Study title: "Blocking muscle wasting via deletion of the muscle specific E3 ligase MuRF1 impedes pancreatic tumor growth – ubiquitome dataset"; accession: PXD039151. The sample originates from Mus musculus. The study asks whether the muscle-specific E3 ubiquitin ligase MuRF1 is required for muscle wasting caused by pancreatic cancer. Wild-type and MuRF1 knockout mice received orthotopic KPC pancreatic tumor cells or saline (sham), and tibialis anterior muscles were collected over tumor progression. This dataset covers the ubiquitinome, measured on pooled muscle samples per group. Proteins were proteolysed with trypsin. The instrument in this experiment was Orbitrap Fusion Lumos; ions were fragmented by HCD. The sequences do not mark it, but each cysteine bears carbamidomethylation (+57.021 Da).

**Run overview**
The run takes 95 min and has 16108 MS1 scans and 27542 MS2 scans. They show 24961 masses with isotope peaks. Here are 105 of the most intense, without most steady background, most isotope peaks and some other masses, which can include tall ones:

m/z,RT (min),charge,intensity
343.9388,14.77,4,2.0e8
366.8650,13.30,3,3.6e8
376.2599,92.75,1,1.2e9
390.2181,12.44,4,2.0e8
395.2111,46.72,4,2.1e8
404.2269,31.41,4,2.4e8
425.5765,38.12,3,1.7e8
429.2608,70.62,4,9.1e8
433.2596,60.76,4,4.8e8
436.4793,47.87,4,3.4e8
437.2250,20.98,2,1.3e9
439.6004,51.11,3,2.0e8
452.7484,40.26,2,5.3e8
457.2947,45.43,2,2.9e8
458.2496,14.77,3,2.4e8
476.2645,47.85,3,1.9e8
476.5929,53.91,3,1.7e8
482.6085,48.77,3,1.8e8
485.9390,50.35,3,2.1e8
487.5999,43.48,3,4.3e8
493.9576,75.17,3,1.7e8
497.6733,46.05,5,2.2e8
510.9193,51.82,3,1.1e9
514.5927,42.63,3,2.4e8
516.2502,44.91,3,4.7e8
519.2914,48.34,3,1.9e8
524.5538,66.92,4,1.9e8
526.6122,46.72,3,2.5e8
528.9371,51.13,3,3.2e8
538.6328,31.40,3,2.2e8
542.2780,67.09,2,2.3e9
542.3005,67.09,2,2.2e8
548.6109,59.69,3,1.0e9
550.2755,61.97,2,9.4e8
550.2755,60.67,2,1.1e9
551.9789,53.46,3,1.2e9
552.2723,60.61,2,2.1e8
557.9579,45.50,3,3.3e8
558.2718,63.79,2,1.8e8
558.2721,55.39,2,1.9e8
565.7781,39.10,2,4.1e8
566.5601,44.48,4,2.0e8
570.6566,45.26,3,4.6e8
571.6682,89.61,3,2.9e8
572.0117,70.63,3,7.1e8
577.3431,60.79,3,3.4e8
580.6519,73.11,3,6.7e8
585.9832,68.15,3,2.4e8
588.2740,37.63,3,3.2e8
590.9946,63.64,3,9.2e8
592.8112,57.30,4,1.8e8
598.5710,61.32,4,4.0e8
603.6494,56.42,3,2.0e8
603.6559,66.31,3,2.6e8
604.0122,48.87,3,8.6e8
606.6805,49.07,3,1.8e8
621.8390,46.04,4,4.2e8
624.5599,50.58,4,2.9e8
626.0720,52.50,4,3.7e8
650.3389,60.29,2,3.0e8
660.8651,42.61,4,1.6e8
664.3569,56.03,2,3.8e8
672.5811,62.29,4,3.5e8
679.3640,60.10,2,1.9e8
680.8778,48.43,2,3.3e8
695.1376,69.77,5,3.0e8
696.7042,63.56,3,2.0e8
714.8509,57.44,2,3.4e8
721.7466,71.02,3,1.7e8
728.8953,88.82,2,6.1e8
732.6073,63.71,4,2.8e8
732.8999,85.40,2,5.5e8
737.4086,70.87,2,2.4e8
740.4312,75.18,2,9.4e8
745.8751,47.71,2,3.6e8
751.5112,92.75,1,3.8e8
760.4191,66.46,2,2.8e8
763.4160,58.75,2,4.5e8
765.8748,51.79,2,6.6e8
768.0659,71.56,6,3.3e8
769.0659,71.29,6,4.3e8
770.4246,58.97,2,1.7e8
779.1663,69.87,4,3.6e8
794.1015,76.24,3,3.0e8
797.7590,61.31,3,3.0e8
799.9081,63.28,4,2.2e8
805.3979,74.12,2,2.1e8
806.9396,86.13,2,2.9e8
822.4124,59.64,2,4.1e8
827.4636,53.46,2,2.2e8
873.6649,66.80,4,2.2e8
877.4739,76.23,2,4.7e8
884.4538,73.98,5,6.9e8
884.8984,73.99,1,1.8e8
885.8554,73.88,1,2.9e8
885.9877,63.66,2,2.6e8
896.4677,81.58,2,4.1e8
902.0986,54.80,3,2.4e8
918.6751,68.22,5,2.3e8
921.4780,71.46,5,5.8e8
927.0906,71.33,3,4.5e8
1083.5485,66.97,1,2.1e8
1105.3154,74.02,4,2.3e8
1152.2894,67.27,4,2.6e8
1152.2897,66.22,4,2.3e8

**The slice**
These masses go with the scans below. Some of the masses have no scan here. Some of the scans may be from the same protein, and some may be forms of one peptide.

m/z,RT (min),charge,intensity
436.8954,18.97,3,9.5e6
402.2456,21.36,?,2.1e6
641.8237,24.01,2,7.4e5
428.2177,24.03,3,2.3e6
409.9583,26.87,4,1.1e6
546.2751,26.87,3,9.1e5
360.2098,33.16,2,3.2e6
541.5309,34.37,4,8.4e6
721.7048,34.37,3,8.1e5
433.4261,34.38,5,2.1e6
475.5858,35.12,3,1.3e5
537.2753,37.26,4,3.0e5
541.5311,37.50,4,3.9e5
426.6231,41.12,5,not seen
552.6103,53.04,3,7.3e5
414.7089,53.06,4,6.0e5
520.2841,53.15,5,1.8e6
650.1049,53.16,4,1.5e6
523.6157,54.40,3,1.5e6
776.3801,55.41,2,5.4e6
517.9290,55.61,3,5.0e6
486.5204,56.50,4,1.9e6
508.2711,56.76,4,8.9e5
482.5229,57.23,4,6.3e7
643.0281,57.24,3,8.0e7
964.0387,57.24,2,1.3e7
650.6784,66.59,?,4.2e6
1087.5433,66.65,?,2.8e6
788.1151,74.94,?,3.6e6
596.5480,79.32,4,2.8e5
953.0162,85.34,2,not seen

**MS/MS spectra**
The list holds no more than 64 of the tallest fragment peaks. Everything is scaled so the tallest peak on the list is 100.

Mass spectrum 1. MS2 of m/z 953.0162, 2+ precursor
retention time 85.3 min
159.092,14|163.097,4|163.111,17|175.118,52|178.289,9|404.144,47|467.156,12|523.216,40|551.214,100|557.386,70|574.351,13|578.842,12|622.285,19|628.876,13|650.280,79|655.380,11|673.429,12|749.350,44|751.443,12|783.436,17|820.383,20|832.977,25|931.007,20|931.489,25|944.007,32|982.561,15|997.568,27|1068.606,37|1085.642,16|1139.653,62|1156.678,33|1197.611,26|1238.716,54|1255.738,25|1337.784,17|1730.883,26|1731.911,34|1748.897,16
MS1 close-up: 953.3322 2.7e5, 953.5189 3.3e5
Proposed sequence: [Gln->pyro-Glu]-QEYFVVAATLQDIIRR
Conf.: 99%
Runners-up: none found
Peaks accounted for:
159.092,14 n/a|163.097,4 n/a|163.111,17 n/a|175.118,52 y1|178.289,9 n/a|404.144,47 b3|467.156,12 n/a|523.216,40 a4|551.214,100 b4|557.386,70 y4|574.351,13 n/a|578.842,12 y10 2+|622.285,19 a5|628.876,13 n/a|650.280,79 b5|655.380,11 y5-NH3|673.429,12 n/a|749.350,44 b6|751.443,12 y13 2+|783.436,17 y6-NH3|820.383,20 b7|832.977,25 y14 2+|931.007,20 n/a|931.489,25 n/a|944.007,32 prec-H2O 2+|982.561,15 n/a|997.568,27 y8-NH3|1068.606,37 y9-NH3|1085.642,16 y9|1139.653,62 y10-NH3|1156.678,33 y10|1197.611,26 n/a|1238.716,54 y11-NH3|1255.738,25 y11|1337.784,17 y12-NH3|1730.883,26 b15|1731.911,34 n/a|1748.897,16 n/a

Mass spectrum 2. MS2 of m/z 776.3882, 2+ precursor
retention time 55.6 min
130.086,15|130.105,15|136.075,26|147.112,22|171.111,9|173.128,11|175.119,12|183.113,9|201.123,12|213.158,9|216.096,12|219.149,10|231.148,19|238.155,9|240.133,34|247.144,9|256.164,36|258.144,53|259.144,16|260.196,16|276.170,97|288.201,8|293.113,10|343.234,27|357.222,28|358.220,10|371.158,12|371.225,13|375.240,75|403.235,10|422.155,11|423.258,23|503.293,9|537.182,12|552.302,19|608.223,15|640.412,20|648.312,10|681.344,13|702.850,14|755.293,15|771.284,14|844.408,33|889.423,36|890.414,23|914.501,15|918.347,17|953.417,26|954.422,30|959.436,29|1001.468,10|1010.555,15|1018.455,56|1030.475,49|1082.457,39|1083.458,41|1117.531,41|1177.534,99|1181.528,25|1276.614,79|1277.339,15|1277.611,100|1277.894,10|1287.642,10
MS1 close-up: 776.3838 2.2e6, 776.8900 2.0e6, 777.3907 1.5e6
Proposed sequence: FKVFADYEEYIK
Conf.: 99%
Runners-up: none found
Peaks accounted for:
130.086,15 y1-NH3|130.105,15 n/a|136.075,26 Imm-Y|147.112,22 y1|171.111,9 n/a|173.128,11 n/a|175.119,12 n/a|183.113,9 n/a|201.123,12 n/a|213.158,9 n/a|216.096,12 n/a|219.149,10 VF-CO internal|231.148,19 n/a|238.155,9 n/a|240.133,34 n/a|247.144,9 VF internal|256.164,36 n/a|258.144,53 n/a|259.144,16 b2-NH3|260.196,16 y2|276.170,97 b2|288.201,8 n/a|293.113,10 YE internal|343.234,27 n/a|357.222,28 b3-H2O|358.220,10 n/a|371.158,12 n/a|371.225,13 n/a|375.240,75 b3|403.235,10 n/a|422.155,11 YEE internal|423.258,23 y3|503.293,9 n/a|537.182,12 DYEE internal|552.302,19 y4|608.223,15 n/a|640.412,20 n/a|648.312,10 n/a|681.344,13 y5|702.850,14 y11 2+|755.293,15 n/a|771.284,14 n/a|844.408,33 y6|889.423,36 n/a|890.414,23 n/a|914.501,15 n/a|918.347,17 n/a|953.417,26 n/a|954.422,30 n/a|959.436,29 y7|1001.468,10 n/a|1010.555,15 n/a|1018.455,56 n/a|1030.475,49 y8|1082.457,39 n/a|1083.458,41 n/a|1117.531,41 n/a|1177.534,99 y9|1181.528,25 n/a|1276.614,79 y10|1277.339,15 n/a|1277.611,100 y10 iso1|1277.894,10 n/a|1287.642,10 n/a
Probable second peptide in the scan: ISGLVEGTM[Oxidation]YYFR (2+, m/z 776.38): y1 175.119, b2 201.123, b3 258.144, y4 648.312, y7 953.417, y8 1082.457, y9 1181.528

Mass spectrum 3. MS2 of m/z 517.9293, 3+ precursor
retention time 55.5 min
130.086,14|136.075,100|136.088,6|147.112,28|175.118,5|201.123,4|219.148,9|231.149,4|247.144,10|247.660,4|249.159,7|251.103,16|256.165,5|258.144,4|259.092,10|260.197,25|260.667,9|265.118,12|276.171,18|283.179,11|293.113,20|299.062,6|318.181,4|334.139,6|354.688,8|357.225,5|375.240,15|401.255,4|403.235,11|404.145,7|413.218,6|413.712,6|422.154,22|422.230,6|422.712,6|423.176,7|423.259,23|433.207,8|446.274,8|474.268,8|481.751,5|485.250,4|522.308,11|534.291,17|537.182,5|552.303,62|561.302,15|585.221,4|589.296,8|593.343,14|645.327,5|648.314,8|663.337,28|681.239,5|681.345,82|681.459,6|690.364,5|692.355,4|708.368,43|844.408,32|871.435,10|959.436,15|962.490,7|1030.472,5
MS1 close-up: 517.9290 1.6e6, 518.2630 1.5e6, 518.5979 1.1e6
Same neutral mass as scan 2, at another charge and at about the same time. The peaks in common include that scan's y1, y2, y3, y4, y5, y6, y7 and y8.
Proposed sequence: FKVFADYEEYIK
Conf.: 99%
Runners-up: none found
Peaks accounted for:
130.086,14 y1-NH3|136.075,100 Imm-Y|136.088,6 n/a|147.112,28 y1|175.118,5 n/a|201.123,4 n/a|219.148,9 VF-CO internal|231.149,4 n/a|247.144,10 VF internal|247.660,4 n/a|249.159,7 n/a|251.103,16 n/a|256.165,5 n/a|258.144,4 n/a|259.092,10 EE internal|260.197,25 y2|260.667,9 n/a|265.118,12 YE-CO internal|276.171,18 b2|283.179,11 n/a|293.113,20 YE internal|299.062,6 n/a|318.181,4 VFA internal|334.139,6 FAD internal|354.688,8 b6 2+|357.225,5 b3-H2O|375.240,15 b3|401.255,4 n/a|403.235,11 n/a|404.145,7 YEE-H2O internal|413.218,6 n/a|413.712,6 n/a|422.154,22 YEE internal|422.230,6 n/a|422.712,6 y6 2+|423.176,7 n/a|423.259,23 y3|433.207,8 VFAD internal|446.274,8 KVFA internal|474.268,8 n/a|481.751,5 n/a|485.250,4 n/a|522.308,11 b4|534.291,17 y4-H2O|537.182,5 DYEE internal|552.303,62 y4|561.302,15 n/a|585.221,4 YEEY internal|589.296,8 n/a|593.343,14 b5|645.327,5 n/a|648.314,8 n/a|663.337,28 y5-H2O|681.239,5 n/a|681.345,82 y5|681.459,6 n/a|690.364,5 b6-H2O|692.355,4 n/a|708.368,43 b6|844.408,32 y6|871.435,10 b7|959.436,15 y7|962.490,7 n/a|1030.472,5 y8

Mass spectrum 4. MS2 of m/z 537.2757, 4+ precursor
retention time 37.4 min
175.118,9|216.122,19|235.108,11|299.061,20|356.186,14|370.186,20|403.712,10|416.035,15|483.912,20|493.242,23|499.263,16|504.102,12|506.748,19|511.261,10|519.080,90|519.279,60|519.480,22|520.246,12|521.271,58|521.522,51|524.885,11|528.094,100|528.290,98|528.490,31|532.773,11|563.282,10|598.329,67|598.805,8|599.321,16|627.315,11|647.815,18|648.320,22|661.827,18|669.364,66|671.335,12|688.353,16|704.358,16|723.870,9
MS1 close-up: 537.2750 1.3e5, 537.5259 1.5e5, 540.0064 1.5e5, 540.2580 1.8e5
Proposed sequence: RINM[Oxidation]AHLCIAGSHAVN[Ammonia-loss]GVAR
Conf.: 70%
Runners-up: none found
Peaks accounted for:
175.118,9 y1|216.122,19 n/a|235.108,11 n/a|299.061,20 n/a|356.186,14 n/a|370.186,20 b6 2+|403.712,10 y8 2+|416.035,15 n/a|483.912,20 n/a|493.242,23 b13 3+|499.263,16 y5|504.102,12 n/a|506.748,19 b8 2+|511.261,10 y11 2+|519.080,90 n/a|519.279,60 n/a|519.480,22 n/a|520.246,12 n/a|521.271,58 prec-CH4SO 4+|521.522,51 prec-CH4SO 4+ iso1|524.885,11 n/a|528.094,100 n/a|528.290,98 n/a|528.490,31 n/a|532.773,11 prec-H2O 4+|563.282,10 b9 2+|598.329,67 y6|598.805,8 b10 2+|599.321,16 n/a|627.315,11 b11 2+|647.815,18 y13 2+|648.320,22 y13 2+ iso1|661.827,18 b12-H2O 2+|669.364,66 y7|671.335,12 n/a|688.353,16 n/a|704.358,16 y14 2+|723.870,9 n/a

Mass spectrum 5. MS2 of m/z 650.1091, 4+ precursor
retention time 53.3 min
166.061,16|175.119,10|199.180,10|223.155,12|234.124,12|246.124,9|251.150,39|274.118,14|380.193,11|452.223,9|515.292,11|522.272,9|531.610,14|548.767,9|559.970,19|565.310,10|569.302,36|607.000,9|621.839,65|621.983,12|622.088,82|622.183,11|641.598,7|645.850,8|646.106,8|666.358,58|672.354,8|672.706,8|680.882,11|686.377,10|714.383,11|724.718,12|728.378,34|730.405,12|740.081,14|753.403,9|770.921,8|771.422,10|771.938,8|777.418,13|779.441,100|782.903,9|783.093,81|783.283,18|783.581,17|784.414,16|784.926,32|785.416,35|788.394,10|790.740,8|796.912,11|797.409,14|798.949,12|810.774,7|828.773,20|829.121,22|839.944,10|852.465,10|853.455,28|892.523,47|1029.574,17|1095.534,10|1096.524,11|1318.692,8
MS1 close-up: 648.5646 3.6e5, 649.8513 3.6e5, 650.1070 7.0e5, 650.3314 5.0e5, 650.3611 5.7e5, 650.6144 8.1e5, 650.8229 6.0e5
Proposed sequence: IHEYKRQLLNCLHIITLYNR
Conf.: 99%
Runners-up: none found
Peaks accounted for:
166.061,16 n/a|175.119,10 y1|199.180,10 n/a|223.155,12 a2|234.124,12 n/a|246.124,9 n/a|251.150,39 b2|274.118,14 n/a|380.193,11 b3|452.223,9 y3|515.292,11 y8 2+|522.272,9 n/a|531.610,14 n/a|548.767,9 n/a|559.970,19 n/a|565.310,10 y4|569.302,36 b13 3+|607.000,9 b14 3+|621.839,65 y19 4+|621.983,12 n/a|622.088,82 y19 4+ iso1|622.183,11 n/a|641.598,7 n/a|645.850,8 prec-NH3 4+|646.106,8 prec-NH3 4+ iso1|666.358,58 y5|672.354,8 n/a|672.706,8 n/a|680.882,11 n/a|686.377,10 n/a|714.383,11 n/a|724.718,12 n/a|728.378,34 b11 2+|730.405,12 n/a|740.081,14 y17 3+|753.403,9 n/a|770.921,8 n/a|771.422,10 n/a|771.938,8 n/a|777.418,13 n/a|779.441,100 y6|782.903,9 n/a|783.093,81 y18 3+|783.283,18 n/a|783.581,17 n/a|784.414,16 n/a|784.926,32 b12 2+|785.416,35 n/a|788.394,10 n/a|790.740,8 n/a|796.912,11 n/a|797.409,14 n/a|798.949,12 n/a|810.774,7 n/a|828.773,20 y19 3+|829.121,22 n/a|839.944,10 n/a|852.465,10 n/a|853.455,28 b13 2+|892.523,47 y7|1029.574,17 y8|1095.534,10 n/a|1096.524,11 n/a|1318.692,8 n/a

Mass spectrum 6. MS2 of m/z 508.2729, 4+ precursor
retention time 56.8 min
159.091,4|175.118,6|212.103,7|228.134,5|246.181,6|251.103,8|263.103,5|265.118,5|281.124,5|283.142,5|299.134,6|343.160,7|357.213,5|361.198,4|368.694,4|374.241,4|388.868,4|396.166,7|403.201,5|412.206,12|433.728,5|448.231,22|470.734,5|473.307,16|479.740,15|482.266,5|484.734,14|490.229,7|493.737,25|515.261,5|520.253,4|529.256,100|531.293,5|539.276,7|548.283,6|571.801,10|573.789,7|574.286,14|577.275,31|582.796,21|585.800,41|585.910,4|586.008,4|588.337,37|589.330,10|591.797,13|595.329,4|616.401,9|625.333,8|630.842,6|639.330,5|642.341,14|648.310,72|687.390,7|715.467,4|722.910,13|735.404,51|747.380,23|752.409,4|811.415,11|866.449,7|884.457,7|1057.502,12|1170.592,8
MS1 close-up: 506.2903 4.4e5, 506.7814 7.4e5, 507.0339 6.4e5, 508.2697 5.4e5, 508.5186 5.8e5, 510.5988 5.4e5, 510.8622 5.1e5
Proposed sequence: EYKVHINPNSLFDVQVK
Conf.: 99%
Runners-up: none found
Peaks accounted for:
159.091,4 n/a|175.118,6 n/a|212.103,7 n/a|228.134,5 n/a|246.181,6 y2|251.103,8 n/a|263.103,5 n/a|265.118,5 a2|281.124,5 PNS-H2O internal|283.142,5 n/a|299.134,6 PNS internal|343.160,7 DVQ internal|357.213,5 y3-NH3|361.198,4 n/a|368.694,4 n/a|374.241,4 y3|388.868,4 n/a|396.166,7 n/a|403.201,5 b3-H2O|412.206,12 n/a|433.728,5 b7-H2O 2+|448.231,22 n/a|470.734,5 n/a|473.307,16 y4|479.740,15 n/a|482.266,5 n/a|484.734,14 n/a|490.229,7 FDVQ internal|493.737,25 n/a|515.261,5 n/a|520.253,4 n/a|529.256,100 n/a|531.293,5 n/a|539.276,7 b9-H2O 2+|548.283,6 b9 2+|571.801,10 n/a|573.789,7 n/a|574.286,14 n/a|577.275,31 n/a|582.796,21 b10-H2O 2+|585.800,41 n/a|585.910,4 n/a|586.008,4 n/a|588.337,37 y5|589.330,10 n/a|591.797,13 b10 2+|595.329,4 n/a|616.401,9 n/a|625.333,8 n/a|630.842,6 n/a|639.330,5 b5-H2O|642.341,14 n/a|648.310,72 n/a|687.390,7 n/a|715.467,4 n/a|722.910,13 n/a|735.404,51 y6|747.380,23 n/a|752.409,4 b6-H2O|811.415,11 n/a|866.449,7 b7-H2O|884.457,7 b7|1057.502,12 n/a|1170.592,8 n/a

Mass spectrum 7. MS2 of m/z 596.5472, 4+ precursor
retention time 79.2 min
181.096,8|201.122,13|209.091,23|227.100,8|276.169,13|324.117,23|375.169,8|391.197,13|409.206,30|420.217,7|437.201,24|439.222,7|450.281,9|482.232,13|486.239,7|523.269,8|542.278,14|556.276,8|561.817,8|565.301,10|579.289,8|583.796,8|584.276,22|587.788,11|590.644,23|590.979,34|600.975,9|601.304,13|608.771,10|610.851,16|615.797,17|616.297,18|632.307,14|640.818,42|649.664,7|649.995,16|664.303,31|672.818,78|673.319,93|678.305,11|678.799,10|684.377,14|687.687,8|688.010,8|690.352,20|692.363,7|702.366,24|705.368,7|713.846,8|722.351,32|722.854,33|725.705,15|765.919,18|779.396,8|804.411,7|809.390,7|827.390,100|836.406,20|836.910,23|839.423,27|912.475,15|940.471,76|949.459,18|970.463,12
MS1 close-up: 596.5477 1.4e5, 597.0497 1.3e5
Proposed sequence: [Gln->pyro-Glu]-QPDLFKDIVNM[Oxidation]LMHHDRFK
Conf.: 98%
Runners-up: none found
Peaks accounted for:
181.096,8 a2|201.122,13 n/a|209.091,23 b2|227.100,8 n/a|276.169,13 y2-H2O|324.117,23 b3|375.169,8 NM[Oxidation]L internal|391.197,13 FKD internal|409.206,30 a4|420.217,7 y6 2+|437.201,24 b4|439.222,7 n/a|450.281,9 y3|482.232,13 n/a|486.239,7 n/a|523.269,8 n/a|542.278,14 y8 2+|556.276,8 a5|561.817,8 n/a|565.301,10 y4|579.289,8 n/a|583.796,8 y9-CH4SO 2+|584.276,22 b5|587.788,11 n/a|590.644,23 n/a|590.979,34 n/a|600.975,9 n/a|601.304,13 n/a|608.771,10 n/a|610.851,16 n/a|615.797,17 y9 2+|616.297,18 y9 2+ iso1|632.307,14 n/a|640.818,42 y10-CH4SO 2+|649.664,7 y15 3+|649.995,16 y15 3+ iso1|664.303,31 y10-NH3 2+|672.818,78 y10 2+|673.319,93 y10 2+ iso1|678.305,11 n/a|678.799,10 n/a|684.377,14 n/a|687.687,8 n/a|688.010,8 n/a|690.352,20 y11-CH4SO 2+|692.363,7 n/a|702.366,24 y5|705.368,7 n/a|713.846,8 y11-NH3 2+|722.351,32 y11 2+|722.854,33 y11 2+ iso1|725.705,15 y17 3+|765.919,18 n/a|779.396,8 n/a|804.411,7 y13-CH4SO 2+|809.390,7 b7-H2O|827.390,100 b7|836.406,20 y13 2+|836.910,23 y13 2+ iso1|839.423,27 y6|912.475,15 a8|940.471,76 b8|949.459,18 n/a|970.463,12 y7

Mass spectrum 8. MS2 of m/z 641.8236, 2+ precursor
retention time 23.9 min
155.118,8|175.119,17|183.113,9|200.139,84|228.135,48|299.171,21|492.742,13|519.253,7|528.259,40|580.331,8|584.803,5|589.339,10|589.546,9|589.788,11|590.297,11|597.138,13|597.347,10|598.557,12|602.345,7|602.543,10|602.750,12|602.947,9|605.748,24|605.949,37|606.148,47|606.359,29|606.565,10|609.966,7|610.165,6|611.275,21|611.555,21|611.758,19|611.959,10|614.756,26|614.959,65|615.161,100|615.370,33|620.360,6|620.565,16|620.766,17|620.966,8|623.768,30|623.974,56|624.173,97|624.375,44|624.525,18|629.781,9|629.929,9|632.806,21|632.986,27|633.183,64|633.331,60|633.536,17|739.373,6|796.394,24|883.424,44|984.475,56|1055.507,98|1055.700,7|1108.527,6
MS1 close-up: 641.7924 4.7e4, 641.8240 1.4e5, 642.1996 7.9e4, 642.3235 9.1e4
Proposed sequence: NIATSGKFSSDR
Conf.: 99%
Runners-up: none found
Peaks accounted for:
155.118,8 n/a|175.119,17 y1|183.113,9 n/a|200.139,84 a2|228.135,48 b2|299.171,21 b3|492.742,13 y9 2+|519.253,7 y10-H2O 2+|528.259,40 y10 2+|580.331,8 n/a|584.803,5 y11 2+|589.339,10 n/a|589.546,9 n/a|589.788,11 n/a|590.297,11 n/a|597.138,13 n/a|597.347,10 n/a|598.557,12 n/a|602.345,7 n/a|602.543,10 n/a|602.750,12 n/a|602.947,9 n/a|605.748,24 n/a|605.949,37 n/a|606.148,47 n/a|606.359,29 n/a|606.565,10 n/a|609.966,7 n/a|610.165,6 n/a|611.275,21 y5|611.555,21 n/a|611.758,19 n/a|611.959,10 n/a|614.756,26 n/a|614.959,65 n/a|615.161,100 n/a|615.370,33 n/a|620.360,6 n/a|620.565,16 n/a|620.766,17 n/a|620.966,8 n/a|623.768,30 n/a|623.974,56 n/a|624.173,97 n/a|624.375,44 n/a|624.525,18 n/a|629.781,9 n/a|629.929,9 n/a|632.806,21 n/a|632.986,27 n/a|633.183,64 n/a|633.331,60 n/a|633.536,17 n/a|739.373,6 y6|796.394,24 y7|883.424,44 y8|984.475,56 y9|1055.507,98 y10|1055.700,7 n/a|1108.527,6 b11

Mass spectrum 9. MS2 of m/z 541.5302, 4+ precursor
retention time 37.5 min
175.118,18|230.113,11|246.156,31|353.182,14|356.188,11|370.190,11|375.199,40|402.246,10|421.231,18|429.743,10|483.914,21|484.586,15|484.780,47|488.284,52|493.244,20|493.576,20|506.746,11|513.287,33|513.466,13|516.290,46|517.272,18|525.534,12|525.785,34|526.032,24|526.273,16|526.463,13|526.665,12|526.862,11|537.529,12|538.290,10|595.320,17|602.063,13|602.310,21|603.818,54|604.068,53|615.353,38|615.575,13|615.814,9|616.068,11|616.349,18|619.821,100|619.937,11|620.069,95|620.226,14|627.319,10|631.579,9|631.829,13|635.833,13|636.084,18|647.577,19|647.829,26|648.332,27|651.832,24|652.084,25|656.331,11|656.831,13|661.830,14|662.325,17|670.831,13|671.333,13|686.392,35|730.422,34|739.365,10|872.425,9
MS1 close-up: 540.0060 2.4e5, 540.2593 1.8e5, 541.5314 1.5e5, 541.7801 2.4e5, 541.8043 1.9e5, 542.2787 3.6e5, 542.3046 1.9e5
Proposed sequence: RINM[Oxidation]AHLCIAGSHAVNGVAR
Conf.: 99%
Runners-up: none found
Peaks accounted for:
175.118,18 y1|230.113,11 n/a|246.156,31 y2|353.182,14 n/a|356.188,11 n/a|370.190,11 b6 2+|375.199,40 n/a|402.246,10 y4|421.231,18 n/a|429.743,10 n/a|483.914,21 n/a|484.586,15 n/a|484.780,47 n/a|488.284,52 n/a|493.244,20 b13 3+|493.576,20 b13 3+ iso1|506.746,11 b8 2+|513.287,33 n/a|513.466,13 n/a|516.290,46 y5|517.272,18 n/a|525.534,12 prec-CH4SO 4+|525.785,34 n/a|526.032,24 n/a|526.273,16 n/a|526.463,13 n/a|526.665,12 n/a|526.862,11 n/a|537.529,12 n/a|538.290,10 n/a|595.320,17 n/a|602.063,13 n/a|602.310,21 b5|603.818,54 n/a|604.068,53 n/a|615.353,38 y6|615.575,13 n/a|615.814,9 n/a|616.068,11 n/a|616.349,18 n/a|619.821,100 n/a|619.937,11 n/a|620.069,95 n/a|620.226,14 n/a|627.319,10 b11 2+|631.579,9 n/a|631.829,13 n/a|635.833,13 n/a|636.084,18 n/a|647.577,19 n/a|647.829,26 y13-NH3 2+|648.332,27 y13-NH3 2+ iso1|651.832,24 n/a|652.084,25 n/a|656.331,11 y13 2+|656.831,13 y13 2+ iso1|661.830,14 b12-H2O 2+|662.325,17 b12-NH3 2+|670.831,13 b12 2+|671.333,13 b12 2+ iso1|686.392,35 y7|730.422,34 n/a|739.365,10 b6|872.425,9 b16-H2O 2+

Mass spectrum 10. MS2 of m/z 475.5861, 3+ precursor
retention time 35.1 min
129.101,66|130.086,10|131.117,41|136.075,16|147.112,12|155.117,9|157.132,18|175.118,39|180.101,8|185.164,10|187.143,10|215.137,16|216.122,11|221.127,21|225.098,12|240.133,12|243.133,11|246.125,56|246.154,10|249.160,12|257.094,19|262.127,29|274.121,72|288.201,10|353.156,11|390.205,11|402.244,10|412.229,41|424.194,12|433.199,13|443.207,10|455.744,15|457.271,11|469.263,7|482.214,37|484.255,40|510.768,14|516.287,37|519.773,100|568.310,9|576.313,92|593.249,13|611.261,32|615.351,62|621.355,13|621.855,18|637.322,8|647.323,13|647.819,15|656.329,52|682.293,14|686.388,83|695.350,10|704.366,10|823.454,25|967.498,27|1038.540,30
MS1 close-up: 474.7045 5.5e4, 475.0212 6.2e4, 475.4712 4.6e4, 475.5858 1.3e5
Against scan 9, this peptide measures about 738.36 Da lighter. Recurring here: that scan's y1, y2, y4, y5, y6, y7 and y13 2+.
Proposed sequence: LCIAGSHAVNGVAR
Conf.: 99%
Runners-up: none found
Peaks accounted for:
129.101,66 n/a|130.086,10 n/a|131.117,41 n/a|136.075,16 n/a|147.112,12 n/a|155.117,9 n/a|157.132,18 n/a|175.118,39 y1|180.101,8 n/a|185.164,10 n/a|187.143,10 n/a|215.137,16 n/a|216.122,11 n/a|221.127,21 n/a|225.098,12 SH internal|240.133,12 n/a|243.133,11 n/a|246.125,56 a2|246.154,10 y2|249.160,12 n/a|257.094,19 n/a|262.127,29 n/a|274.121,72 b2|288.201,10 n/a|353.156,11 AGSH internal|390.205,11 n/a|402.244,10 y4|412.229,41 y8 2+|424.194,12 n/a|433.199,13 n/a|443.207,10 n/a|455.744,15 y9 2+|457.271,11 n/a|469.263,7 n/a|482.214,37 n/a|484.255,40 y10 2+|510.768,14 y11-H2O 2+|516.287,37 y5|519.773,100 y11 2+|568.310,9 n/a|576.313,92 y12 2+|593.249,13 n/a|611.261,32 n/a|615.351,62 y6|621.355,13 n/a|621.855,18 n/a|637.322,8 n/a|647.323,13 y13-H2O 2+|647.819,15 y13-NH3 2+|656.329,52 y13 2+|682.293,14 n/a|686.388,83 y7|695.350,10 n/a|704.366,10 n/a|823.454,25 y8|967.498,27 y10|1038.540,30 y11

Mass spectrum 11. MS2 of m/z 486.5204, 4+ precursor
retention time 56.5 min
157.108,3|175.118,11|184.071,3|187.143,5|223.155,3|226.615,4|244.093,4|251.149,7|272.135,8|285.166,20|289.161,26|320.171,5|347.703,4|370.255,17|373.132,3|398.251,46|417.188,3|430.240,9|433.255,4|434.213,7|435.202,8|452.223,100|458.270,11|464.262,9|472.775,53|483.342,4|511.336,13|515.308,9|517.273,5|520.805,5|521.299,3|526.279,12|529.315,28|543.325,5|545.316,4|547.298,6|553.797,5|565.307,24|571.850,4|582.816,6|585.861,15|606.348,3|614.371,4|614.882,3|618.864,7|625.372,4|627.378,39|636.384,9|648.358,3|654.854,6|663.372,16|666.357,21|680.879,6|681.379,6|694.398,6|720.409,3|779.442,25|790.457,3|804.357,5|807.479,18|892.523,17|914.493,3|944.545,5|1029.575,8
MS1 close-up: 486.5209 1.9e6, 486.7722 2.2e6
Proposed sequence: no confident match

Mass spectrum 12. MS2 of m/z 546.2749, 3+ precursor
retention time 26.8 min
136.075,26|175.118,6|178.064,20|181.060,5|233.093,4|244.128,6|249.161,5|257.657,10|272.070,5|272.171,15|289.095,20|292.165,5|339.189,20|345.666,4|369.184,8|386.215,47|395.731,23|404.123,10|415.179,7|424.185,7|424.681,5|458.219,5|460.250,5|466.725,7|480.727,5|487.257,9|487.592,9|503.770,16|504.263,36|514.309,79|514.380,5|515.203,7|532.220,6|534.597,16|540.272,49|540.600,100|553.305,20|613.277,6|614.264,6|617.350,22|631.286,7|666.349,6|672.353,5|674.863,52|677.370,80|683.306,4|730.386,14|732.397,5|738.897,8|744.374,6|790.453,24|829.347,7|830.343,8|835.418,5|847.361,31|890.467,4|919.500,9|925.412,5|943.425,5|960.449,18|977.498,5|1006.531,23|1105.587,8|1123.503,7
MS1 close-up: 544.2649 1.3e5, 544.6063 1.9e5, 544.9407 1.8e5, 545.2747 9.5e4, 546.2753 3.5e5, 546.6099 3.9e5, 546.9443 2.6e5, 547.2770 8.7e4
Proposed sequence: CQDKVSELYKNPR
Conf.: 99%
Runners-up: none found
Peaks accounted for:
136.075,26 Imm-Y|175.118,6 y1|178.064,20 n/a|181.060,5 n/a|233.093,4 n/a|244.128,6 DK internal|249.161,5 n/a|257.657,10 y4 2+|272.070,5 b2-NH3|272.171,15 y2|289.095,20 b2|292.165,5 YK internal|339.189,20 y5 2+|345.666,4 n/a|369.184,8 y3-NH3|386.215,47 y3|395.731,23 y6 2+|404.123,10 b3|415.179,7 b7-H2O 2+|424.185,7 b7 2+|424.681,5 n/a|458.219,5 n/a|460.250,5 y7 2+|466.725,7 n/a|480.727,5 b8 2+|487.257,9 n/a|487.592,9 n/a|503.770,16 y8 2+|504.263,36 n/a|514.309,79 y4|514.380,5 n/a|515.203,7 n/a|532.220,6 b4|534.597,16 n/a|540.272,49 prec-H2O 3+|540.600,100 prec-NH3 3+|553.305,20 y9 2+|613.277,6 b5-H2O|614.264,6 b5-NH3|617.350,22 y10 2+|631.286,7 b5|666.349,6 y11-NH3 2+|672.353,5 n/a|674.863,52 y11 2+|677.370,80 y5|683.306,4 n/a|730.386,14 y12-NH3 2+|732.397,5 n/a|738.897,8 y12 2+|744.374,6 n/a|790.453,24 y6|829.347,7 b7-H2O|830.343,8 b7-NH3|835.418,5 n/a|847.361,31 b7|890.467,4 n/a|919.500,9 y7|925.412,5 n/a|943.425,5 b8-NH3|960.449,18 b8|977.498,5 n/a|1006.531,23 y8|1105.587,8 y9|1123.503,7 b9

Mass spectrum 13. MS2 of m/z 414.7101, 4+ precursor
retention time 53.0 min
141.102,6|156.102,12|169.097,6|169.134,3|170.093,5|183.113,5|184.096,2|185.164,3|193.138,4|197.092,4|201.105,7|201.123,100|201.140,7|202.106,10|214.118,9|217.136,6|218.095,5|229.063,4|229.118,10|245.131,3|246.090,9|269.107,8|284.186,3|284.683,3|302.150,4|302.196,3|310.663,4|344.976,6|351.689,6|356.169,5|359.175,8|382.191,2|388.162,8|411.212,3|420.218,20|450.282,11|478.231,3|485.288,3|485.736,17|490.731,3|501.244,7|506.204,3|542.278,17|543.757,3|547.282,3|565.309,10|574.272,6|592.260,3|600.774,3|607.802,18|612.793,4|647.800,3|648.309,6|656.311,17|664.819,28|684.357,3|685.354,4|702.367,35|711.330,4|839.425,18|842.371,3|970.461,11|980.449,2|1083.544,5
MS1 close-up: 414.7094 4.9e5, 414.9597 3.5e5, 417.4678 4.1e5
Compared with scan 7, the neutral mass is about 727.35 Da lighter. Shared peaks include that scan's y3, y4, y5, y6, y6 2+, y7 and y8 2+.
Proposed sequence: DIVNMLMHHDRFK
Conf.: 99%
Runners-up: none found
Peaks accounted for:
141.102,6 n/a|156.102,12 n/a|169.097,6 n/a|169.134,3 n/a|170.093,5 n/a|183.113,5 n/a|184.096,2 n/a|185.164,3 n/a|193.138,4 n/a|197.092,4 n/a|201.105,7 n/a|201.123,100 a2|201.140,7 n/a|202.106,10 n/a|214.118,9 VN internal|217.136,6 ML-CO internal|218.095,5 NM-CO internal|229.063,4 n/a|229.118,10 b2|245.131,3 ML internal|246.090,9 NM internal|269.107,8 MH internal|284.186,3 n/a|284.683,3 n/a|302.150,4 n/a|302.196,3 n/a|310.663,4 n/a|344.976,6 n/a|351.689,6 y5 2+|356.169,5 n/a|359.175,8 NML internal|382.191,2 LMH internal|388.162,8 n/a|411.212,3 y6-H2O 2+|420.218,20 y6 2+|450.282,11 y3|478.231,3 n/a|485.288,3 n/a|485.736,17 y7 2+|490.731,3 n/a|501.244,7 n/a|506.204,3 n/a|542.278,17 y8 2+|543.757,3 n/a|547.282,3 n/a|565.309,10 y4|574.272,6 n/a|592.260,3 n/a|600.774,3 n/a|607.802,18 y9 2+|612.793,4 n/a|647.800,3 n/a|648.309,6 n/a|656.311,17 y10-NH3 2+|664.819,28 y10 2+|684.357,3 y5-H2O|685.354,4 n/a|702.367,35 y5|711.330,4 n/a|839.425,18 y6|842.371,3 n/a|970.461,11 y7|980.449,2 n/a|1083.544,5 y8

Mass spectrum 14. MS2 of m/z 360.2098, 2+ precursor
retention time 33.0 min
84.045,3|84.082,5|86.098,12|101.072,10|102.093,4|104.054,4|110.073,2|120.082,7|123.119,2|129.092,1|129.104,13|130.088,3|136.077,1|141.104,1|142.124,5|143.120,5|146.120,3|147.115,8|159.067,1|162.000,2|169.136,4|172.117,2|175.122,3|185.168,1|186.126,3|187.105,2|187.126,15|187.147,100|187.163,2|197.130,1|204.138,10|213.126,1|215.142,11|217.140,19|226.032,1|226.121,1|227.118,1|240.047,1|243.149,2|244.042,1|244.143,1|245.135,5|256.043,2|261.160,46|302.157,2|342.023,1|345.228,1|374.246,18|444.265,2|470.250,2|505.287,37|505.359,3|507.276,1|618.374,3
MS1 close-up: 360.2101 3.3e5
Proposed sequence: TIMIGGK
Conf.: 99%
Runners-up: none found
Peaks accounted for:
84.045,3 n/a|84.082,5 Imm-K-NH3|86.098,12 Imm-L/I|101.072,10 n/a|102.093,4 n/a|104.054,4 Imm-M|110.073,2 n/a|120.082,7 n/a|123.119,2 n/a|129.092,1 n/a|129.104,13 y1-H2O|130.088,3 y1-NH3|136.077,1 n/a|141.104,1 n/a|142.124,5 n/a|143.120,5 n/a|146.120,3 n/a|147.115,8 y1|159.067,1 n/a|162.000,2 n/a|169.136,4 n/a|172.117,2 n/a|175.122,3 n/a|185.168,1 n/a|186.126,3 y2-H2O|187.105,2 n/a|187.126,15 n/a|187.147,100 a2|187.163,2 n/a|197.130,1 b2-H2O|204.138,10 y2|213.126,1 n/a|215.142,11 b2|217.140,19 IM-CO internal|226.032,1 n/a|226.121,1 n/a|227.118,1 n/a|240.047,1 n/a|243.149,2 y3-H2O|244.042,1 n/a|244.143,1 n/a|245.135,5 IM internal|256.043,2 n/a|261.160,46 y3|302.157,2 MIG internal|342.023,1 n/a|345.228,1 n/a|374.246,18 y4|444.265,2 n/a|470.250,2 n/a|505.287,37 y5|505.359,3 n/a|507.276,1 n/a|618.374,3 y6

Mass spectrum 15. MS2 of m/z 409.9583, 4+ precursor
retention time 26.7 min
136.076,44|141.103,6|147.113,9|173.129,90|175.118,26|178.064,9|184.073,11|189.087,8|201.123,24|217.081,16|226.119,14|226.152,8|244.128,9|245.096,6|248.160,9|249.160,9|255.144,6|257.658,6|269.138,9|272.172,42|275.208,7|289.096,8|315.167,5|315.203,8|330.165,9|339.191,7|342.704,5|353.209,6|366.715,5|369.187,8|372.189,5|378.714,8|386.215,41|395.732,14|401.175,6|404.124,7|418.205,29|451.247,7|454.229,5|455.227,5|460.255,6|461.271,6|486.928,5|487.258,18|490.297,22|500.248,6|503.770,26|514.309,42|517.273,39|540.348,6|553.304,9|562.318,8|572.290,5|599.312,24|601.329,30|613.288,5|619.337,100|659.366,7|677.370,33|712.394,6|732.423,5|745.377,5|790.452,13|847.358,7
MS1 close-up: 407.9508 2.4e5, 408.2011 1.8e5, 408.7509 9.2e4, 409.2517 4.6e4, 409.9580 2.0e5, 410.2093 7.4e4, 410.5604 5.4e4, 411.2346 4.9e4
The same neutral mass as scan 12, in a different charge state and at about the same time. Recurring here: scan 12's y4 2+, y5, y5 2+, y6, y6 2+, y7 2+, y8 2+ and y9 2+.
Proposed sequence: CQDKVSELYKNPR
Conf.: 99%
Runners-up: none found
Peaks accounted for:
136.076,44 Imm-Y|141.103,6 n/a|147.113,9 n/a|173.129,90 n/a|175.118,26 y1|178.064,9 n/a|184.073,11 n/a|189.087,8 n/a|201.123,24 n/a|217.081,16 n/a|226.119,14 n/a|226.152,8 n/a|244.128,9 n/a|245.096,6 n/a|248.160,9 n/a|249.160,9 n/a|255.144,6 y2-NH3|257.658,6 y4 2+|269.138,9 n/a|272.172,42 y2|275.208,7 n/a|289.096,8 b2|315.167,5 n/a|315.203,8 KVS internal|330.165,9 SEL internal|339.191,7 y5 2+|342.704,5 n/a|353.209,6 n/a|366.715,5 n/a|369.187,8 y3-NH3|372.189,5 QDK internal|378.714,8 n/a|386.215,41 y3|395.732,14 y6 2+|401.175,6 n/a|404.124,7 b3|418.205,29 n/a|451.247,7 y7-H2O 2+|454.229,5 n/a|455.227,5 n/a|460.255,6 y7 2+|461.271,6 n/a|486.928,5 n/a|487.258,18 n/a|490.297,22 n/a|500.248,6 n/a|503.770,26 y8 2+|514.309,42 y4|517.273,39 n/a|540.348,6 n/a|553.304,9 y9 2+|562.318,8 n/a|572.290,5 n/a|599.312,24 n/a|601.329,30 n/a|613.288,5 n/a|619.337,100 n/a|659.366,7 n/a|677.370,33 y5|712.394,6 n/a|732.423,5 n/a|745.377,5 n/a|790.452,13 y6|847.358,7 b7

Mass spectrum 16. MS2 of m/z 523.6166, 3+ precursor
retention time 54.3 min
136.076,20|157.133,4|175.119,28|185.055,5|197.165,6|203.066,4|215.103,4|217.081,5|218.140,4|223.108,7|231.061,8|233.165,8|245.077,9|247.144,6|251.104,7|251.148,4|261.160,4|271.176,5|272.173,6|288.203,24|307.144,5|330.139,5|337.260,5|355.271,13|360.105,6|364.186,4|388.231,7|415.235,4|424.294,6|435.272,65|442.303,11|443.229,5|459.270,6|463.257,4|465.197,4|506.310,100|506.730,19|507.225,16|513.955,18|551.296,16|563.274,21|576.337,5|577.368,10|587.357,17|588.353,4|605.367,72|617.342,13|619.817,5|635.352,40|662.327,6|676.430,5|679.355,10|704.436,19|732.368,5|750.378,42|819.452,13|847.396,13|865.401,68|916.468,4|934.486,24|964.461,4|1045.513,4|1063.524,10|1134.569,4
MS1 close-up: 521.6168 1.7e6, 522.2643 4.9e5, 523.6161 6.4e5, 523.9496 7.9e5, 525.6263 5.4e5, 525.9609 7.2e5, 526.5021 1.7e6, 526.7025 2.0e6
Proposed sequence: KLLSYVDDEAFIR
Conf.: 99%
Runners-up: none found
Peaks accounted for:
136.076,20 Imm-Y|157.133,4 n/a|175.119,28 y1|185.055,5 n/a|197.165,6 n/a|203.066,4 DD-CO internal|215.103,4 VD internal|217.081,5 DE-CO internal|218.140,4 y3 2+|223.108,7 SY-CO internal|231.061,8 DD internal|233.165,8 FI-CO internal|245.077,9 DE internal|247.144,6 n/a|251.104,7 SY internal|251.148,4 n/a|261.160,4 FI internal|271.176,5 y2-NH3|272.173,6 n/a|288.203,24 y2|307.144,5 n/a|330.139,5 n/a|337.260,5 b3-H2O|355.271,13 b3|360.105,6 DDE internal|364.186,4 LSY internal|388.231,7 n/a|415.235,4 n/a|424.294,6 b4-H2O|435.272,65 y3|442.303,11 b4|443.229,5 n/a|459.270,6 n/a|463.257,4 LSYV internal|465.197,4 SYVD internal|506.310,100 y4|506.730,19 n/a|507.225,16 n/a|513.955,18 n/a|551.296,16 n/a|563.274,21 n/a|576.337,5 n/a|577.368,10 a5|587.357,17 b5-H2O|588.353,4 n/a|605.367,72 b5|617.342,13 y5-H2O|619.817,5 n/a|635.352,40 y5|662.327,6 n/a|676.430,5 n/a|679.355,10 n/a|704.436,19 b6|732.368,5 y6-H2O|750.378,42 y6|819.452,13 b7|847.396,13 y7-H2O|865.401,68 y7|916.468,4 b8-H2O|934.486,24 b8|964.461,4 y8|1045.513,4 b9-H2O|1063.524,10 b9|1134.569,4 b10

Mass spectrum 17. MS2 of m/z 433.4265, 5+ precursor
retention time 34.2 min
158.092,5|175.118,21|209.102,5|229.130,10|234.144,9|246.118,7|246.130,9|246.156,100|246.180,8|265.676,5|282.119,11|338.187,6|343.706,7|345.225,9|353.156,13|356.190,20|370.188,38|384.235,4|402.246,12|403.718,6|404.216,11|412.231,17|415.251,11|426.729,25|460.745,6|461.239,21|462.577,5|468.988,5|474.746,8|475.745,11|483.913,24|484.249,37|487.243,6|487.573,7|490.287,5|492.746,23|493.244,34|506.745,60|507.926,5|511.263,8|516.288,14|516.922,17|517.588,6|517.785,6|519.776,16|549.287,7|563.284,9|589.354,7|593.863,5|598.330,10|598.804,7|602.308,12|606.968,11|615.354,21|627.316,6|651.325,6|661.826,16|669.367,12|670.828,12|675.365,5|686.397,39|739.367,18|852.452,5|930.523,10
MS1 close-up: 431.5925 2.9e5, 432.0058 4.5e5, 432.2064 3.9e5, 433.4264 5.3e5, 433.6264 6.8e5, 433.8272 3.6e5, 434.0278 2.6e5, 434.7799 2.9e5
Same neutral mass as scan 9, in a different charge state, but 3 min earlier. Shared peaks include scan 9's b12 2+, b13 3+, y1, y2, y4, y5, y6 and y7.
Proposed sequence: RINM[Oxidation]AHLCIAGSHAVNGVAR
Conf.: 99%
Runners-up: none found
Peaks accounted for:
158.092,5 y1-NH3|175.118,21 y1|209.102,5 AH internal|229.130,10 y2-NH3|234.144,9 n/a|246.118,7 n/a|246.130,9 n/a|246.156,100 y2|246.180,8 n/a|265.676,5 n/a|282.119,11 GSH internal|338.187,6 n/a|343.706,7 n/a|345.225,9 y3|353.156,13 AGSH internal|356.190,20 n/a|370.188,38 b6 2+|384.235,4 b3|402.246,12 y4|403.718,6 y8-NH3 2+|404.216,11 n/a|412.231,17 y8 2+|415.251,11 n/a|426.729,25 b7 2+|460.745,6 n/a|461.239,21 n/a|462.577,5 n/a|468.988,5 n/a|474.746,8 n/a|475.745,11 y10-NH3 2+|483.913,24 n/a|484.249,37 n/a|487.243,6 n/a|487.573,7 n/a|490.287,5 n/a|492.746,23 n/a|493.244,34 b13 3+|506.745,60 b8 2+|507.926,5 n/a|511.263,8 y11-NH3 2+|516.288,14 y5|516.922,17 b14 3+|517.588,6 n/a|517.785,6 n/a|519.776,16 y11 2+|549.287,7 n/a|563.284,9 b9 2+|589.354,7 n/a|593.863,5 n/a|598.330,10 y6-NH3|598.804,7 b10 2+|602.308,12 b5|606.968,11 b17 3+|615.354,21 y6|627.316,6 b11 2+|651.325,6 n/a|661.826,16 b12-H2O 2+|669.367,12 y7-NH3|670.828,12 b12 2+|675.365,5 b6-CH4SO|686.397,39 y7|739.367,18 b6|852.452,5 b7|930.523,10 n/a

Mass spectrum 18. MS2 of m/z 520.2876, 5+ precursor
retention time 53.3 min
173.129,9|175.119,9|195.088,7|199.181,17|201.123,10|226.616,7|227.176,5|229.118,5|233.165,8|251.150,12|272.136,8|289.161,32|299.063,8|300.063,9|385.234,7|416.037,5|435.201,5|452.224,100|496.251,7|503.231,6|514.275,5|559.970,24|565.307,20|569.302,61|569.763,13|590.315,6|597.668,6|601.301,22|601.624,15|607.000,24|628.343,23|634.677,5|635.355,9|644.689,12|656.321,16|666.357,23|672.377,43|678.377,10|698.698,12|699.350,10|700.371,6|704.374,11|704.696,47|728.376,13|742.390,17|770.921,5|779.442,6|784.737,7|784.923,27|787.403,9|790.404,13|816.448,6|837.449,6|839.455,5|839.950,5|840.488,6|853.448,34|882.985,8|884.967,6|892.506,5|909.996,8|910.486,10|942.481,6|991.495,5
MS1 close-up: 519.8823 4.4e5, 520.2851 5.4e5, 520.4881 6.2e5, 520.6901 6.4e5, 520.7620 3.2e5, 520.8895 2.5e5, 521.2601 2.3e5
Same neutral mass as scan 5, in a different charge state and at about the same time. Recurring here: scan 5's b13 2+, b13 3+, b14 3+, y1, y3, y4, y5 and y6.
Proposed sequence: IHEYKRQLLNCLHIITLYNR
Conf.: 99%
Runners-up: none found
Peaks accounted for:
173.129,9 n/a|175.119,9 y1|195.088,7 n/a|199.181,17 LL-CO internal|201.123,10 n/a|226.616,7 y3 2+|227.176,5 LL internal|229.118,5 n/a|233.165,8 n/a|251.150,12 b2|272.136,8 b4 2+|289.161,32 y2|299.063,8 n/a|300.063,9 n/a|385.234,7 n/a|416.037,5 n/a|435.201,5 y3-NH3|452.224,100 y3|496.251,7 n/a|503.231,6 n/a|514.275,5 n/a|559.970,24 n/a|565.307,20 y4|569.302,61 b13 3+|569.763,13 n/a|590.315,6 n/a|597.668,6 n/a|601.301,22 n/a|601.624,15 n/a|607.000,24 b14 3+|628.343,23 n/a|634.677,5 n/a|635.355,9 n/a|644.689,12 b15 3+|656.321,16 n/a|666.357,23 y5|672.377,43 n/a|678.377,10 b16 3+|698.698,12 n/a|699.350,10 n/a|700.371,6 y11-NH3 2+|704.374,11 n/a|704.696,47 n/a|728.376,13 b11 2+|742.390,17 n/a|770.921,5 n/a|779.442,6 y6|784.737,7 n/a|784.923,27 b12 2+|787.403,9 n/a|790.404,13 n/a|816.448,6 n/a|837.449,6 n/a|839.455,5 n/a|839.950,5 n/a|840.488,6 n/a|853.448,34 b13 2+|882.985,8 n/a|884.967,6 n/a|892.506,5 n/a|909.996,8 b14 2+|910.486,10 n/a|942.481,6 n/a|991.495,5 n/a

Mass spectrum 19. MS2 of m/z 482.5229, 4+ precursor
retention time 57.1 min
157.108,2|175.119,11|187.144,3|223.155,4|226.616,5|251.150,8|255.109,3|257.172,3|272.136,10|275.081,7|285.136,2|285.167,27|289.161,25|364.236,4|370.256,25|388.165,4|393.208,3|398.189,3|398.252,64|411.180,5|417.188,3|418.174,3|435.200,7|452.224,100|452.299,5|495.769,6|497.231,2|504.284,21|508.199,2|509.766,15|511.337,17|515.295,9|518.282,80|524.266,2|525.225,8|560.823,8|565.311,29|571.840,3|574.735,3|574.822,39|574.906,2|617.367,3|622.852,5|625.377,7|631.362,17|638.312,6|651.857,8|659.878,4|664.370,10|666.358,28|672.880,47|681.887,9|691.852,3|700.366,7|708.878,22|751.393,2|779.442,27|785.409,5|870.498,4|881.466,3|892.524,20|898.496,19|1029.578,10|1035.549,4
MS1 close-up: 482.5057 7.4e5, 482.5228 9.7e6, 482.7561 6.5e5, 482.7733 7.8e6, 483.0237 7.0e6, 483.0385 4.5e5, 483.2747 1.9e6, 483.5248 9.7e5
Relative to scan 18, the neutral mass is about 670.34 Da lighter. Shared peaks include scan 18's y1, y2, y3, y3 2+, y4, y5 and y6. Moved by the same mass, divided by the ion's charge: scan 18's b11 2+ to 393.208 (b6 2+ here), b13 2+ to 518.282 (b8 2+ here), b14 2+ to 574.822 (b9 2+ here).
Proposed sequence: RQLLNCLHIITLYNR
Conf.: 99%
Runners-up: none found
Peaks accounted for:
157.108,2 y1-H2O|175.119,11 y1|187.144,3 n/a|223.155,4 LH-CO internal|226.616,5 y3 2+|251.150,8 LH internal|255.109,3 n/a|257.172,3 a2|272.136,10 y2-NH3|275.081,7 NC internal|285.136,2 n/a|285.167,27 b2|289.161,25 y2|364.236,4 LHI internal|370.256,25 a3|388.165,4 LNC internal|393.208,3 b6 2+|398.189,3 n/a|398.252,64 b3|411.180,5 CLH internal|417.188,3 n/a|418.174,3 n/a|435.200,7 y3-NH3|452.224,100 y3|452.299,5 n/a|495.769,6 n/a|497.231,2 n/a|504.284,21 n/a|508.199,2 n/a|509.766,15 b8-NH3 2+|511.337,17 b4|515.295,9 y8 2+|518.282,80 b8 2+|524.266,2 CLHI internal|525.225,8 NCLH internal|560.823,8 n/a|565.311,29 y4|571.840,3 y9 2+|574.735,3 n/a|574.822,39 b9 2+|574.906,2 n/a|617.367,3 n/a|622.852,5 b10-NH3 2+|625.377,7 b5|631.362,17 b10 2+|638.312,6 n/a|651.857,8 y10 2+|659.878,4 n/a|664.370,10 n/a|666.358,28 y5|672.880,47 b11-H2O 2+|681.887,9 b11 2+|691.852,3 n/a|700.366,7 y11-NH3 2+|708.878,22 y11 2+|751.393,2 n/a|779.442,27 y6|785.409,5 b6|870.498,4 a7|881.466,3 b7-NH3|892.524,20 y7|898.496,19 b7|1029.578,10 y8|1035.549,4 b8

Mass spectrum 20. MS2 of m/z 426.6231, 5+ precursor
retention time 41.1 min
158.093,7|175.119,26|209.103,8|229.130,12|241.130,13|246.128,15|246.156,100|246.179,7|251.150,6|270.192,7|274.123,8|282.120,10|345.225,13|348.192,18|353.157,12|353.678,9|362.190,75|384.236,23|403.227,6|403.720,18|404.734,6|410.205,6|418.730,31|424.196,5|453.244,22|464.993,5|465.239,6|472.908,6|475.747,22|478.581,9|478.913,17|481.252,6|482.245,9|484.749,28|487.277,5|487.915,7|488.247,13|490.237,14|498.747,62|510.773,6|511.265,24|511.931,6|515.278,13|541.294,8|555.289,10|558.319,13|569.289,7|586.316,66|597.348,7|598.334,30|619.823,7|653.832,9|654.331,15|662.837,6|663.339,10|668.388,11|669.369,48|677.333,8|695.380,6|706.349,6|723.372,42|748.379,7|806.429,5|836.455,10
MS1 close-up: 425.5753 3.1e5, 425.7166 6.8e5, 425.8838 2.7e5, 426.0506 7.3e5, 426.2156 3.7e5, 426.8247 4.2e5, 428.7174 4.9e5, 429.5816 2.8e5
Proposed sequence: not identified

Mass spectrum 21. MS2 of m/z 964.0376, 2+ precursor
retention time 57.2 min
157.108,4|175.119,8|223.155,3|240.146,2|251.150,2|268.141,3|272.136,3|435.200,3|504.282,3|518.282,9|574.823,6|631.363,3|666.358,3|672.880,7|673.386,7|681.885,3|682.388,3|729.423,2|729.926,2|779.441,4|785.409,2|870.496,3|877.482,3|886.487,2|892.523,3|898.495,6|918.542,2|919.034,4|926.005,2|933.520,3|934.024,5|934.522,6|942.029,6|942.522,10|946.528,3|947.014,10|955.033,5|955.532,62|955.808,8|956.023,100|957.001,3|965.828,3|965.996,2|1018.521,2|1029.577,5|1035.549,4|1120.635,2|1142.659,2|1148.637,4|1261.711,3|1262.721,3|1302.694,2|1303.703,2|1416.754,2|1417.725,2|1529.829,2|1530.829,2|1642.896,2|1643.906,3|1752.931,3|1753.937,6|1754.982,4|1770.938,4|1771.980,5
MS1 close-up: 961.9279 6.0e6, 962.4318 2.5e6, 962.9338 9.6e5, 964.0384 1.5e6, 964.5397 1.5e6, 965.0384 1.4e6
The same neutral mass as scan 19, in a different charge state and at about the same time. Recurring here: that scan's b9 2+, b10 2+, b11 2+, y1, y5, y6, y7 and y8.
Proposed sequence: RQLLNCLHIITLYNR
Conf.: 99%
Runners-up: none found
Peaks accounted for:
157.108,4 y1-H2O|175.119,8 y1|223.155,3 LH-CO internal|240.146,2 n/a|251.150,2 LH internal|268.141,3 b2-NH3|272.136,3 y2-NH3|435.200,3 y3-NH3|504.282,3 n/a|518.282,9 b8 2+|574.823,6 b9 2+|631.363,3 b10 2+|666.358,3 y5|672.880,7 b11-H2O 2+|673.386,7 b11-NH3 2+|681.885,3 b11 2+|682.388,3 b11 2+ iso1|729.423,2 b12-H2O 2+|729.926,2 b12-NH3 2+|779.441,4 y6|785.409,2 b6|870.496,3 a7|877.482,3 y14-NH3 2+|886.487,2 n/a|892.523,3 y7|898.495,6 b7|918.542,2 n/a|919.034,4 n/a|926.005,2 n/a|933.520,3 n/a|934.024,5 n/a|934.522,6 n/a|942.029,6 n/a|942.522,10 n/a|946.528,3 n/a|947.014,10 n/a|955.033,5 prec-H2O 2+|955.532,62 prec-NH3 2+|955.808,8 n/a|956.023,100 n/a|957.001,3 n/a|965.828,3 n/a|965.996,2 n/a|1018.521,2 b8-NH3|1029.577,5 y8|1035.549,4 b8|1120.635,2 a9|1142.659,2 y9|1148.637,4 b9|1261.711,3 b10|1262.721,3 b10 iso1|1302.694,2 y10|1303.703,2 y10 iso1|1416.754,2 y11|1417.725,2 n/a|1529.829,2 y12|1530.829,2 y12 iso1|1642.896,2 y13|1643.906,3 y13 iso1|1752.931,3 b14|1753.937,6 y14-NH3|1754.982,4 n/a|1770.938,4 y14|1771.980,5 n/a

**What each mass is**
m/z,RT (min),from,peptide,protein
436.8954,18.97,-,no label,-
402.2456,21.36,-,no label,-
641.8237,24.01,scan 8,NIATSGKFSSDR,Pygm
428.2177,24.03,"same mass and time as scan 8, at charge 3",NIATSGKFSSDR,Pygm
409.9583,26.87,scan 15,CQDKVSELYKNPR,Pygm
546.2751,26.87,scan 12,CQDKVSELYKNPR,Pygm
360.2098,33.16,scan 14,TIMIGGK,Pygm
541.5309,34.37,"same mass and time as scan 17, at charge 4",RINM[Oxidation]AHLCIAGSHAVNGVAR,Pygm
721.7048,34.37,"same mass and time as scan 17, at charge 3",RINM[Oxidation]AHLCIAGSHAVNGVAR,Pygm
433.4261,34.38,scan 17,RINM[Oxidation]AHLCIAGSHAVNGVAR,Pygm
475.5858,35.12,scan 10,LCIAGSHAVNGVAR,Pygm
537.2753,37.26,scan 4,RINM[Oxidation]AHLCIAGSHAVN[Ammonia-loss]GVAR (uncertain),"Pygm, if the peptide is right"
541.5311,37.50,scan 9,RINM[Oxidation]AHLCIAGSHAVNGVAR,Pygm
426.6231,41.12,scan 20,no label,-
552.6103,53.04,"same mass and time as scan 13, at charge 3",DIVNMLMHHDRFK,Pygm
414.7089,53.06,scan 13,DIVNMLMHHDRFK,Pygm
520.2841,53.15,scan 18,IHEYKRQLLNCLHIITLYNR,Pygm (or a close relative)
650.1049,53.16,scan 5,IHEYKRQLLNCLHIITLYNR,Pygm (or a close relative)
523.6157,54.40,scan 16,KLLSYVDDEAFIR,Pygm
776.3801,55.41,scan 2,FKVFADYEEYIK,Pygm
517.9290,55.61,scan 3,FKVFADYEEYIK,Pygm
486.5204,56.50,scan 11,no label,-
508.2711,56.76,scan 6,EYKVHINPNSLFDVQVK,Pygm
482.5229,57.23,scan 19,RQLLNCLHIITLYNR,Pygm (or a close relative)
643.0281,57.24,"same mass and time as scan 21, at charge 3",RQLLNCLHIITLYNR,Pygm (or a close relative)
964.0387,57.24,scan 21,RQLLNCLHIITLYNR,Pygm (or a close relative)
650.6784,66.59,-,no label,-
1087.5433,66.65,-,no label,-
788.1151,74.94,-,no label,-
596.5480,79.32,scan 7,[Gln->pyro-Glu]-QPDLFKDIVNM[Oxidation]LMHHDRFK,Pygm
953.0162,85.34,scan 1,[Gln->pyro-Glu]-QEYFVVAATLQDIIRR,Pygm (or a close relative)

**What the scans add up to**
- Scans 1, 2, 3, 5, 6, 7, 8, 9, 10, 12, 13, 14, 15, 16, 17, 18, 19 and 21: 13 peptides of Glycogen phosphorylase, muscle form (Pygm, Q9WUB3). These scans cover residues 296-311, 439-458, 521-533, 553-569, 571-590, 603-609, 755-796 and 805-816 of its 842 residues. 3 of the peptides could also come from a close relative. Scan 4 may belong here too.